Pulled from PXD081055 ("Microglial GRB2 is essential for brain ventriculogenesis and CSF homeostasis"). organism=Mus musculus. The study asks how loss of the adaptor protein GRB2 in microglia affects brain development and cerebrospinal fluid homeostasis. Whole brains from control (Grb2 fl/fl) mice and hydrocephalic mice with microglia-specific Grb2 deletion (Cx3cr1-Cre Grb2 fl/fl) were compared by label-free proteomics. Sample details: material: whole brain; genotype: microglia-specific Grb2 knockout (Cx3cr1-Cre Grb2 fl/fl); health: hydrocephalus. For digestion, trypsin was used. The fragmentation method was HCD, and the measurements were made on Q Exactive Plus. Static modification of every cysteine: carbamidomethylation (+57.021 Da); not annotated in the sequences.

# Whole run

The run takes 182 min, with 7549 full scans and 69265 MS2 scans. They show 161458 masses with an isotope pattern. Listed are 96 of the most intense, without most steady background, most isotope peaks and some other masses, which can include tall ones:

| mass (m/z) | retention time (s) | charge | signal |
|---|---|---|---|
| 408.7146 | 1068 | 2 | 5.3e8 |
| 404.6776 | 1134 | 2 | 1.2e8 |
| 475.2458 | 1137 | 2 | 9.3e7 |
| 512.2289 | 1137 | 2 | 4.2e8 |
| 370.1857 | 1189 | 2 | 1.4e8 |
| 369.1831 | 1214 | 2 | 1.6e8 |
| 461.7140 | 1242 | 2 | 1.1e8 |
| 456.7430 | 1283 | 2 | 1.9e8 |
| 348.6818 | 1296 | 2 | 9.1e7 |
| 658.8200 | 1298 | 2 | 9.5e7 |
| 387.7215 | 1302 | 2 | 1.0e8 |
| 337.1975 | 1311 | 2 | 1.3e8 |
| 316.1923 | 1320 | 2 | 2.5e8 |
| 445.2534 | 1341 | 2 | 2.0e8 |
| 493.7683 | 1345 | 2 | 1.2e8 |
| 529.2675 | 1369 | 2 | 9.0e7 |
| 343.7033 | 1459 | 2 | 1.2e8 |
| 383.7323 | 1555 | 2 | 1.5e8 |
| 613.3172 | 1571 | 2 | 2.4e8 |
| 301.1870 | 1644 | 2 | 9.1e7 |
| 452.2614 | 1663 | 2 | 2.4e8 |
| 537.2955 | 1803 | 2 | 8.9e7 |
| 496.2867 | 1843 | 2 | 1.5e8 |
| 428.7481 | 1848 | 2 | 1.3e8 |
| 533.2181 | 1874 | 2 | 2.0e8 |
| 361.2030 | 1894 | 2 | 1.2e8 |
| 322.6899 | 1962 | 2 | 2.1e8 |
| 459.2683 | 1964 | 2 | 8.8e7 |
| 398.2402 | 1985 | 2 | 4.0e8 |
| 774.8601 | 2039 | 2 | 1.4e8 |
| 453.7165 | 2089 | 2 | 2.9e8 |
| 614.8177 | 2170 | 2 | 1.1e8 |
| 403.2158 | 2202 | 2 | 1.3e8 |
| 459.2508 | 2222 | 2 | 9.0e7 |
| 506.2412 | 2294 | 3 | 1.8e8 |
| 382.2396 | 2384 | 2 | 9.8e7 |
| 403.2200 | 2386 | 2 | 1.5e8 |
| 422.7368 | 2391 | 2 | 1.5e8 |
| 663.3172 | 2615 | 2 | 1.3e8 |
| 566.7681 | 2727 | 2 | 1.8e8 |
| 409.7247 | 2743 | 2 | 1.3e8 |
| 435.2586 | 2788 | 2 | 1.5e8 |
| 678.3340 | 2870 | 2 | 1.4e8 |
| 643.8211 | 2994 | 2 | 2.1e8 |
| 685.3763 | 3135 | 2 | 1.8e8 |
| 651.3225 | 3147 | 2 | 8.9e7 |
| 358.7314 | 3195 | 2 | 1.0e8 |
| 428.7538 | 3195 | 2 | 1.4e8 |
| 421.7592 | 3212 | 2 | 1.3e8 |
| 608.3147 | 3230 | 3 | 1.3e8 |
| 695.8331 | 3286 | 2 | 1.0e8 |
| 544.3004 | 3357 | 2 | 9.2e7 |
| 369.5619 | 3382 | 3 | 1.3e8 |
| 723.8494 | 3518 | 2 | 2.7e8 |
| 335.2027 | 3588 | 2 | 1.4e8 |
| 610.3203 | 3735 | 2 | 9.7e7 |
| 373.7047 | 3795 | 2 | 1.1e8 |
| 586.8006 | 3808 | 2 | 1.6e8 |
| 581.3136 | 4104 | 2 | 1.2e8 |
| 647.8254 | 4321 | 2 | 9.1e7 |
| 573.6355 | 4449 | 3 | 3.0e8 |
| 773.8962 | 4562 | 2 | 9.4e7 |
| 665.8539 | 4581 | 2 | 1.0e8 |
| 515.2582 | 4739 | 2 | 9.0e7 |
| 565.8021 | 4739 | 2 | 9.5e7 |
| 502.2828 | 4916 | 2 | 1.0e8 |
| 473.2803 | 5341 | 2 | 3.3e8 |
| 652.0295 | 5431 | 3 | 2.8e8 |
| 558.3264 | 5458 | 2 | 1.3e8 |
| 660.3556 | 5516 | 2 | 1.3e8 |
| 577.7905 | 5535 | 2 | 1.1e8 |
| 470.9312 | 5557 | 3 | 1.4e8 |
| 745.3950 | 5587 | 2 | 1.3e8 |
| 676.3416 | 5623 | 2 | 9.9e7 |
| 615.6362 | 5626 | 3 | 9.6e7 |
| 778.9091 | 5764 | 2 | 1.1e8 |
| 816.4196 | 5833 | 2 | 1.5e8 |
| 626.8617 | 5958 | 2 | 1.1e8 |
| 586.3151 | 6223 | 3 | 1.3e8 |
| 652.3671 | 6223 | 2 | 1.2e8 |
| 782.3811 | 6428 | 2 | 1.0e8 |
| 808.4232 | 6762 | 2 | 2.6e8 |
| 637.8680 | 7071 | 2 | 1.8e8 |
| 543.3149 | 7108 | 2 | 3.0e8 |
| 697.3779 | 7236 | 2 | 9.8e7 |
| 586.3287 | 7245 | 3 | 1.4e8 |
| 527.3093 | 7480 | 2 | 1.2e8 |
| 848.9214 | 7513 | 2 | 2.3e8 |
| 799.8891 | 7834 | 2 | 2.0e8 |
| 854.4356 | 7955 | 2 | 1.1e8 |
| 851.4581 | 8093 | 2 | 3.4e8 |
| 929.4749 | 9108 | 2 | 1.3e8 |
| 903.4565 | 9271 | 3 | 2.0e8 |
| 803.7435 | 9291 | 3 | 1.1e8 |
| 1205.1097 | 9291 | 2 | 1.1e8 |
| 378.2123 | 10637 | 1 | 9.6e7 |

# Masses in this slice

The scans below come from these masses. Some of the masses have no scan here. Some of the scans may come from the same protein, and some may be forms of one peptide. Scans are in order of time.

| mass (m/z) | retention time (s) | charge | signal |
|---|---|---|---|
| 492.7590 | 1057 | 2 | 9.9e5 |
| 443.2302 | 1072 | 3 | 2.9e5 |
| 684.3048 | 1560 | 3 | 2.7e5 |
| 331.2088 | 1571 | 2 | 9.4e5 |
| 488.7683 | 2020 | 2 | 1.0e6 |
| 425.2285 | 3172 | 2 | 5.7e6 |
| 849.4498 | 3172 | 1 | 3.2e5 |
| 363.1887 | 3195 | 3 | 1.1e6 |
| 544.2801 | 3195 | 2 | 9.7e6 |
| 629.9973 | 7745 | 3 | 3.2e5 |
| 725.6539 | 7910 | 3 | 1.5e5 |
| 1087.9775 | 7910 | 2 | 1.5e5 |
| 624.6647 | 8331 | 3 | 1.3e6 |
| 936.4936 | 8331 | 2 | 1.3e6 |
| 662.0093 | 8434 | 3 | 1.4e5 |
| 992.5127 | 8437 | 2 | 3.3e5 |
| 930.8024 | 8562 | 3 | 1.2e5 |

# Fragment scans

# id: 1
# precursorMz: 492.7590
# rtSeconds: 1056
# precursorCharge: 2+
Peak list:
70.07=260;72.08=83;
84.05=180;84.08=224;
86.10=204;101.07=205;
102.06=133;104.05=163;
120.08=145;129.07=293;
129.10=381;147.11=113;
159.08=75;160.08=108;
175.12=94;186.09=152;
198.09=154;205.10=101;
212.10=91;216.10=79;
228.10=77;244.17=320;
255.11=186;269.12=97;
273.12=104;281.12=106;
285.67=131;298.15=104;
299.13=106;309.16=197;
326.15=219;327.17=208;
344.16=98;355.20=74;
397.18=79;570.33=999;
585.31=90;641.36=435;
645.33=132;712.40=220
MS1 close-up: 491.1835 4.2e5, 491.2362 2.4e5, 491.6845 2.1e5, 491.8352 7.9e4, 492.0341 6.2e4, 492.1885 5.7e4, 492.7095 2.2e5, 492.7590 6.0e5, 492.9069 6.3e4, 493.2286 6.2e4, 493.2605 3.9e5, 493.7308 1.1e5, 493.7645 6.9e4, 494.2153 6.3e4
Peptide candidates:
1. AGGSAAPTQPK	0.99
Source protein: H1.10 linker histone (H1f10, A0A991ENW0)
Peak assignments: 70.07 = immonium P; 84.05 = immonium Q-NH3; 84.08 = immonium K-NH3; 101.07 = a2; 129.07 = b2; 129.10 = y1-H2O; 147.11 = y1; 159.08 = int SA; 186.09 = b3; 198.09 = int GSA-H2O; 216.10 = int GSA; 244.17 = y2; 255.11 = b4-H2O; 273.12 = b4; 285.67 = y5^2; 309.16 = int PTQ-H2O; 326.15 = b5-H2O; 327.17 = int PTQ; 344.16 = b5; 355.20 = y3-NH3; 397.18 = b6-H2O; 570.33 = y5; 641.36 = y6; 712.40 = y7

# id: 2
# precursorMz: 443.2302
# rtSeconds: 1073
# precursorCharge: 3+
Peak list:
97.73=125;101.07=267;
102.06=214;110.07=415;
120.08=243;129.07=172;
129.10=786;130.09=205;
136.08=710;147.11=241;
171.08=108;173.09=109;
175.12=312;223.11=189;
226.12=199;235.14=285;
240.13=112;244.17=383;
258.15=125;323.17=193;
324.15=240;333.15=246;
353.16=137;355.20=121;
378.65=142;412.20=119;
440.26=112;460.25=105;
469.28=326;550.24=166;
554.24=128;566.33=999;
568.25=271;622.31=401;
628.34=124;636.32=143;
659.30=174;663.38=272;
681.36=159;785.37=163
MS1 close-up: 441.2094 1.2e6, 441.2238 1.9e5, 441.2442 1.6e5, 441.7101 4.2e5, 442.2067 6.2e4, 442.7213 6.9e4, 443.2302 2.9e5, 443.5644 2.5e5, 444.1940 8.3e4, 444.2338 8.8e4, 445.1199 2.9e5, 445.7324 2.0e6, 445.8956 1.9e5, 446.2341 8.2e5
Peptide candidates:
1. SQHQSPPPPQPK	0.99
Source protein: Polyadenylate-binding protein-interacting protein 1 (Paip1, F6Y616)
Peak assignments: 101.07 = immonium Q; 110.07 = immonium H; 129.10 = y1-H2O; 130.09 = y1-NH3; 147.11 = y1; 226.12 = int PQ; 235.14 = y4^2; 244.17 = y2; 323.17 = int PPQ; 324.15 = b6-H2O^2; 333.15 = b6^2; 353.16 = b3; 355.20 = y3-NH3; 469.28 = y4; 550.24 = b5-H2O; 566.33 = y5; 568.25 = b5; 663.38 = y6

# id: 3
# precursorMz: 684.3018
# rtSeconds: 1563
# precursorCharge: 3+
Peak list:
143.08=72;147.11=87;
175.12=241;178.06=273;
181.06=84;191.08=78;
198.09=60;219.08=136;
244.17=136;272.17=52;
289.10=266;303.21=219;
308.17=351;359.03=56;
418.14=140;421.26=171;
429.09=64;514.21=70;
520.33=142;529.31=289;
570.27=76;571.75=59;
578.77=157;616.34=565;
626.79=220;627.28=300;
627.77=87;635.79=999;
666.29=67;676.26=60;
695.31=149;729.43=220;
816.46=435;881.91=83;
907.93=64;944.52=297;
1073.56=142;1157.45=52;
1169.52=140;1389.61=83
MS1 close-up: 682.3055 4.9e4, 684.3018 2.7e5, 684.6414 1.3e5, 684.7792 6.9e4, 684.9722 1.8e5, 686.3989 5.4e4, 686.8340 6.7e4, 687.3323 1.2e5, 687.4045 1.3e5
Peptide candidates:
1. CQETESNEEQSISPEKR	0.99
Source protein: A-kinase anchor protein 12 (Akap12, Q9WTQ5)
Peak assignments: 175.12 = y1; 289.10 = b2; 303.21 = y2; 418.14 = b3; 529.31 = y4; 616.34 = y5; 729.43 = y6; 816.46 = y7; 881.91 = y15^2; 944.52 = y8; 1073.56 = y9

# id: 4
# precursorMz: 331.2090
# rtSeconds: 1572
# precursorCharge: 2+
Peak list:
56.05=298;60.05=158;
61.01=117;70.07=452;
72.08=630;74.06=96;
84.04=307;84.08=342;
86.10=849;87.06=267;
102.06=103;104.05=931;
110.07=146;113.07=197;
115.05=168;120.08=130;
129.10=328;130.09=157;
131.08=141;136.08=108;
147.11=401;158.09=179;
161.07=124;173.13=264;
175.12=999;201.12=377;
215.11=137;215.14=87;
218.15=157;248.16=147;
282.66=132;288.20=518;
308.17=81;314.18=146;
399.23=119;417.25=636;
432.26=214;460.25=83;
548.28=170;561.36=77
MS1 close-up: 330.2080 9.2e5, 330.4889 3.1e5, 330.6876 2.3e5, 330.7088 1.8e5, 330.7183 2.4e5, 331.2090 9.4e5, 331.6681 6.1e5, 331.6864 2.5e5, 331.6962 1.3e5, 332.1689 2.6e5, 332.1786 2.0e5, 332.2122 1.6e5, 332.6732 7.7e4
Peptide candidates: no reliable match

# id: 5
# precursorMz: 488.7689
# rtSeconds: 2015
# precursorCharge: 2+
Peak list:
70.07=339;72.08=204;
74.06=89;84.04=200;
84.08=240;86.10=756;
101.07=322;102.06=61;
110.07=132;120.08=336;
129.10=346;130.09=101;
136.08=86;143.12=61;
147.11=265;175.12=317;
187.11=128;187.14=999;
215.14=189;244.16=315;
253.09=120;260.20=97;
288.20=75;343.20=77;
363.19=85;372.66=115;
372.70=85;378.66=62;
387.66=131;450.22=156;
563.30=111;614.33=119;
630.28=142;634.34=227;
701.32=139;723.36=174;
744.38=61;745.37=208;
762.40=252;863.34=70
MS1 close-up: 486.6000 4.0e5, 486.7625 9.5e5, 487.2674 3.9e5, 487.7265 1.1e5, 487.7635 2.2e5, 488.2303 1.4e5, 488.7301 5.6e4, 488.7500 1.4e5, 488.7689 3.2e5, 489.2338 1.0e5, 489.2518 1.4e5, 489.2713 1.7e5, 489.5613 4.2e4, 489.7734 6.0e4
Peptide candidates:
1. TLQALSSEK	0.99
Source protein: Serine/threonine-protein kinase DCLK2 (Dclk2, Q6PGN3)
Peak assignments: 74.06 = a1; 84.04 = immonium E-H2O; 84.08 = immonium K-NH3; 86.10 = immonium L/I; 101.07 = immonium Q; 102.06 = immonium E; 129.10 = y1-H2O; 130.09 = y1-NH3; 147.11 = y1; 187.14 = a2; 215.14 = b2; 363.19 = y3; 372.70 = y7-H2O^2; 450.22 = y4; 563.30 = y5; 634.34 = y6; 744.38 = y7-H2O; 745.37 = y7-NH3; 762.40 = y7

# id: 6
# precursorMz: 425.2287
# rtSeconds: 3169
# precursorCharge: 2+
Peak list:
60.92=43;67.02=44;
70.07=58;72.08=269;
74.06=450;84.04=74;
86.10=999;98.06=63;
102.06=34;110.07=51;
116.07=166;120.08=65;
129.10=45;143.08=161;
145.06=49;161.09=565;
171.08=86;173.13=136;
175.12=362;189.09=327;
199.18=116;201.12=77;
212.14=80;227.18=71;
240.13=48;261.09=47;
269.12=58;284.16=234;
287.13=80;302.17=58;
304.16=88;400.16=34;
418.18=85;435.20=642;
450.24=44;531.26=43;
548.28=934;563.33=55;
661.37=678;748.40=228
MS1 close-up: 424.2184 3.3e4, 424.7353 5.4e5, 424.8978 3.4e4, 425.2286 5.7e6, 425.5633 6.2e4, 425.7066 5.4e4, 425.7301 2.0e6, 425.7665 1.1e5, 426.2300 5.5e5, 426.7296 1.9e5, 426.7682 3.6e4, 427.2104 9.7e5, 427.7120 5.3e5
Peptide candidates:
1. TSIQCLK	0.85
2. other	0.15
Source protein: Protein DOP1B (Dop1b, Q3UHQ6)
Peak assignments: 74.06 = a1; 84.04 = immonium Q-NH3; 86.10 = immonium L/I; 129.10 = y1-H2O; 161.09 = a2; 171.08 = b2-H2O; 173.13 = int SI-CO; 189.09 = b2; 201.12 = int SI; 284.16 = b3-H2O; 302.17 = b3; 531.26 = y4-NH3; 548.28 = y4; 661.37 = y5; 748.40 = y6

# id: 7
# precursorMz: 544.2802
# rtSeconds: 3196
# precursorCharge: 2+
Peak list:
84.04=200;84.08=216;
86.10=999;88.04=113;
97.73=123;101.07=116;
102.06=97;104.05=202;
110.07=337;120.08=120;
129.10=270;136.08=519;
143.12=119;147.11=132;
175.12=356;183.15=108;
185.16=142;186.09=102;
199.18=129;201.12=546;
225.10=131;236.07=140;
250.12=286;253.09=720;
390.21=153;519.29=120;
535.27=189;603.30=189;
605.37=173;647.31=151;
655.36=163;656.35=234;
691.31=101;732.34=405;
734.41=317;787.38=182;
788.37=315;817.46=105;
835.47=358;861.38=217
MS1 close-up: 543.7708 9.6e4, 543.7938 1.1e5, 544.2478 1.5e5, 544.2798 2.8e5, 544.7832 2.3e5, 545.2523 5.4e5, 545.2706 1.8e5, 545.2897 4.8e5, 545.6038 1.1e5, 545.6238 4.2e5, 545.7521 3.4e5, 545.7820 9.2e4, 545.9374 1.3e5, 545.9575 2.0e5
Peptide candidates:
1. DHTEIVFAR	0.99
Source protein: Sodium/potassium-transporting ATPase subunit alpha-2 (Atp1a2, Q6PIE5)
Peak assignments: 84.04 = immonium E-H2O; 86.10 = immonium L/I; 88.04 = a1; 102.06 = immonium E; 110.07 = immonium H; 120.08 = immonium F; 175.12 = y1; 225.10 = a2; 253.09 = b2; 535.27 = p-H2O^2; 605.37 = y5; 734.41 = y6; 817.46 = y7-H2O; 835.47 = y7

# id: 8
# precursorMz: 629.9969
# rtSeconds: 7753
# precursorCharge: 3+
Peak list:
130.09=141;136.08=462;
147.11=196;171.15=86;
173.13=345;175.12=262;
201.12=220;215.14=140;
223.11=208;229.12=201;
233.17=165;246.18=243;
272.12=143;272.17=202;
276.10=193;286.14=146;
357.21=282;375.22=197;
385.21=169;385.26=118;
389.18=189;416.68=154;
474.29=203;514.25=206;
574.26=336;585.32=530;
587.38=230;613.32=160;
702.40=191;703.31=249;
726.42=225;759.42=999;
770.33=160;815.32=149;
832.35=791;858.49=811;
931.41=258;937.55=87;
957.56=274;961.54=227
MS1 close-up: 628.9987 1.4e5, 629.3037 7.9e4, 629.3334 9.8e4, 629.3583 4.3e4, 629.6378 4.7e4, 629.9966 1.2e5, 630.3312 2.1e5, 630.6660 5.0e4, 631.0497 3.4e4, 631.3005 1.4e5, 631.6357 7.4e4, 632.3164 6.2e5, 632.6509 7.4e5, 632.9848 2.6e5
Peptide candidates:
1. M(+15.99)QINAEEVVVGDLVEVK	0.99
Source protein: Sodium/potassium-transporting ATPase subunit alpha-2 (Atp1a2, Q6PIE5)
Peak assignments: 130.09 = y1-NH3; 147.11 = y1; 201.12 = int EV-CO; 229.12 = int EV; 246.18 = y2; 272.12 = int VGD; 276.10 = b2; 286.14 = int GDL; 357.21 = y3-H2O; 375.22 = y3; 385.21 = int VGDL; 389.18 = b3; 474.29 = y4; 574.26 = b5; 587.38 = y5; 702.40 = y6; 703.31 = b6; 759.42 = y7; 815.32 = b7-NH3; 832.35 = b7; 858.49 = y8; 931.41 = b8; 957.56 = y9

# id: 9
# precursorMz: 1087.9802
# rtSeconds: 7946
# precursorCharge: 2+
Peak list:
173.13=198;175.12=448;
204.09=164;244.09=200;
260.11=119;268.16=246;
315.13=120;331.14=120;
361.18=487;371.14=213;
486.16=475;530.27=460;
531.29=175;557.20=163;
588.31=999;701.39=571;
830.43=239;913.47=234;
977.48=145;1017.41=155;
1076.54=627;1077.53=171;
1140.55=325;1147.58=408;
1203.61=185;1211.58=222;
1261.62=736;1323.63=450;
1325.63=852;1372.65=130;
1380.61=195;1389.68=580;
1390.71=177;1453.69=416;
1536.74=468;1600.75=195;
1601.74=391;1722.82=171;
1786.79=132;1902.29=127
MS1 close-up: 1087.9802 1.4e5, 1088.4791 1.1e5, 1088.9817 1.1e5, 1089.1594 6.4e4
Peptide candidates:
1. EMQDAFQNAYM(+15.99)ELGGLGER	0.99
Source protein: Sodium/potassium-transporting ATPase subunit alpha-2 (Atp1a2, Q6PIE5)
Peak assignments: 175.12 = y1; 244.09 = int QD; 260.11 = int MQ; 315.13 = int QDA; 361.18 = y3; 371.14 = b3-H2O; 486.16 = b4-H2O; 531.29 = y5; 557.20 = b5-H2O; 588.31 = y6; 701.39 = y7; 830.43 = y8; 977.48 = y9; 1017.41 = b9-H2O; 1076.54 = y10-CH4SO; 1140.55 = y10; 1147.58 = y11-CH4SO; 1211.58 = y11; 1261.62 = y12-CH4SO; 1325.63 = y12; 1389.68 = y13-CH4SO; 1453.69 = y13; 1536.74 = y14-CH4SO; 1600.75 = y14; 1786.79 = y16

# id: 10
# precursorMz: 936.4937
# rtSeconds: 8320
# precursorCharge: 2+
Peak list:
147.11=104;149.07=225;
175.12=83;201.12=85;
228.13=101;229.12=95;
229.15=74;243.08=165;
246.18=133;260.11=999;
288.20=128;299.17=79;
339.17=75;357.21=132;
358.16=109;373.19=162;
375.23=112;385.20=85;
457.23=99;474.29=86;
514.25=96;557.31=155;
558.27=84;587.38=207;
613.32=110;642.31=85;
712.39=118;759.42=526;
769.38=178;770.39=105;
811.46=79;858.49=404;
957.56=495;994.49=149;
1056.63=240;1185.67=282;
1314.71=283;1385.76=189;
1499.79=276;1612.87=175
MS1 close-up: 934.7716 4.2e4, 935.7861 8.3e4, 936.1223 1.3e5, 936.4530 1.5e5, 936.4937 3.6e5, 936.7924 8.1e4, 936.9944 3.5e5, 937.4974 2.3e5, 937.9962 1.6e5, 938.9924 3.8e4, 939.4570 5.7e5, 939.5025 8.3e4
Compared with scan 8, the neutral mass is about 16.00 Da lighter. Shared peaks include that scan's y1, y2, y3, y4, y5, y7, y8 and y9. Shifted by that mass: that scan's b2 to 260.11, b3 to 373.19, b5 to 558.27.
Peptide candidates:
1. MQINAEEVVVGDLVEVK	0.99
Source protein: Sodium/potassium-transporting ATPase subunit alpha-2 (Atp1a2, Q6PIE5)
Peak assignments: 147.11 = y1; 201.12 = int EV-CO; 228.13 = int IN; 229.12 = int EV; 229.15 = y2-NH3; 243.08 = b2-NH3; 246.18 = y2; 260.11 = b2; 299.17 = int INA; 357.21 = y3-H2O; 358.16 = int EEV; 373.19 = b3; 375.23 = y3; 385.20 = int VGDL; 457.23 = int EEVV; 474.29 = y4; 558.27 = b5; 587.38 = y5; 759.42 = y7; 858.49 = y8; 957.56 = y9; 1056.63 = y10; 1185.67 = y11; 1314.71 = y12; 1385.76 = y13; 1499.79 = y14; 1612.87 = y15

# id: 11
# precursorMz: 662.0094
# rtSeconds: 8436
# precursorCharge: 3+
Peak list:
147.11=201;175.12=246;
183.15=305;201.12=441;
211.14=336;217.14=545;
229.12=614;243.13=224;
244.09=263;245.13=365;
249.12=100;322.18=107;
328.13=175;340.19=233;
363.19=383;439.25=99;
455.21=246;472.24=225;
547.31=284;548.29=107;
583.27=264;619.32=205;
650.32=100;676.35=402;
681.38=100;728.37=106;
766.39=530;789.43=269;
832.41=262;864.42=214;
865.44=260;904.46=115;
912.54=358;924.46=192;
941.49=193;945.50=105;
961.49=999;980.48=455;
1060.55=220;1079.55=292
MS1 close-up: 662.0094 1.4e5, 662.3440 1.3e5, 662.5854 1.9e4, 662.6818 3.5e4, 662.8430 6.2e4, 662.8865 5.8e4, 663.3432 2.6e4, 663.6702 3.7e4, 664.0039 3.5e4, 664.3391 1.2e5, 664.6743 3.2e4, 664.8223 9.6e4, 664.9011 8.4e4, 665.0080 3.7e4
Peptide candidates:
1. VELPLEDQVGDLEALSEK	0.99
Source protein: A-kinase anchor protein 12 (Akap12, Q9WTQ5)
Peak assignments: 147.11 = y1; 183.15 = int LP-CO; 201.12 = a2; 211.14 = int LP; 229.12 = b2; 243.13 = int EL; 244.09 = int DQ; 340.19 = int ELP; 363.19 = y3; 439.25 = b4; 455.21 = int PLED; 472.24 = y9-H2O^2; 547.31 = y5; 583.27 = int PLEDQ; 676.35 = y6; 681.38 = b6; 789.43 = y7; 904.46 = y8; 924.46 = b8; 961.49 = y9; 1060.55 = y10

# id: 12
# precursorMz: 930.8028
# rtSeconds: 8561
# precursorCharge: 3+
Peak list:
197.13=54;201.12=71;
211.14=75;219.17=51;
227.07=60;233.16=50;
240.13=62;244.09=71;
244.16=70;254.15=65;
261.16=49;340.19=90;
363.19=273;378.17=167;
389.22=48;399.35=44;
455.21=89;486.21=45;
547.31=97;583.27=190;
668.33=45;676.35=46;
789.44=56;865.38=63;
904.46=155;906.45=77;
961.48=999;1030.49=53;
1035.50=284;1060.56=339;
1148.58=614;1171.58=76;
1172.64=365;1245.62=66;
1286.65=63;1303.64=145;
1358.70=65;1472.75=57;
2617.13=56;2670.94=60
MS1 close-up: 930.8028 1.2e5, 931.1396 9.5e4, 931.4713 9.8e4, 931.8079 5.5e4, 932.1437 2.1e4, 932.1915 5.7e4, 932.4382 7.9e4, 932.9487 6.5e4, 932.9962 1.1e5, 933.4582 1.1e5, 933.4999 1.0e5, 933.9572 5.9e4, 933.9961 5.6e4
Relative to scan 11, the neutral mass is about 806.38 Da heavier. The peaks in common include scan 11's y3, y5, y6, y7, y8, y9 and y10. Moved by the same mass: that scan's b2 to 1035.50 (b9 here), b4 to 1245.62 (b11 here).
Peptide candidates:
1. LSADYEKVELPLEDQVGDLEALSEK	0.99
Source protein: A-kinase anchor protein 12 (Akap12, Q9WTQ5)
Peak assignments: 201.12 = b2; 211.14 = int LP; 244.09 = int DQ; 244.16 = a3; 254.15 = b3-H2O; 340.19 = int ELP; 363.19 = y3; 455.21 = int PLED; 486.21 = int LEDQ; 547.31 = y5; 583.27 = int PLEDQ; 676.35 = y6; 789.44 = y7; 904.46 = y8; 906.45 = b8; 961.48 = y9; 1035.50 = b9; 1060.56 = y10; 1148.58 = b10; 1171.58 = y11-NH3; 1245.62 = b11; 1286.65 = y23-H2O^2; 1303.64 = y12; 1358.70 = b12

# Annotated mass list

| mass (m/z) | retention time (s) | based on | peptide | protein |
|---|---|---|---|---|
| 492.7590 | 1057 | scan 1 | AGGSAAPTQPK | H1f10 |
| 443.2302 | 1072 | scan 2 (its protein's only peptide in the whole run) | SQHQSPPPPQPK | Paip1 (rests on one peptide) |
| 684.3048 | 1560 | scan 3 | CQETESNEEQSISPEKR | Akap12 |
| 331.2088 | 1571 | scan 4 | unassigned | - |
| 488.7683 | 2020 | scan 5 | TLQALSSEK | Dclk2 |
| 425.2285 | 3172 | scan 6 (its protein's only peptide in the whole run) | TSIQCLK | Dop1b (rests on one peptide) |
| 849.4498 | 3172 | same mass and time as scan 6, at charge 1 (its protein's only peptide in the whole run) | TSIQCLK | Dop1b (rests on one peptide) |
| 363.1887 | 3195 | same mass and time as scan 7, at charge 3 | DHTEIVFAR | Atp1a2 |
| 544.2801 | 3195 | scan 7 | DHTEIVFAR | Atp1a2 |
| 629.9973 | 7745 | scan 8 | M(+15.99)QINAEEVVVGDLVEVK | Atp1a2 |
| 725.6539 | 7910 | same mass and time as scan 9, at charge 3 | EMQDAFQNAYM(+15.99)ELGGLGER | Atp1a2 |
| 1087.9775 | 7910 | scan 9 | EMQDAFQNAYM(+15.99)ELGGLGER | Atp1a2 |
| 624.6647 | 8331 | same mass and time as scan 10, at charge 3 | MQINAEEVVVGDLVEVK | Atp1a2 |
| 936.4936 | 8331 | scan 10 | MQINAEEVVVGDLVEVK | Atp1a2 |
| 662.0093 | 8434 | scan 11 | VELPLEDQVGDLEALSEK | Akap12 |
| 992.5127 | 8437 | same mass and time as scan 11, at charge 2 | VELPLEDQVGDLEALSEK | Akap12 |
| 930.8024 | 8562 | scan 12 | LSADYEKVELPLEDQVGDLEALSEK | Akap12 |

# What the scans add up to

- Scans 3, 11 and 12: 3 peptides of A-kinase anchor protein 12 (Akap12, Q9WTQ5). These scans cover residues 349-373 and 1280-1296 of its 1684 residues.
- Scans 7, 8, 9 and 10: 3 peptides of Sodium/potassium-transporting ATPase subunit alpha-2 (Atp1a2, Q6PIE5). These scans cover residues 176-192, 530-548 and 681-689 of its 1020 residues.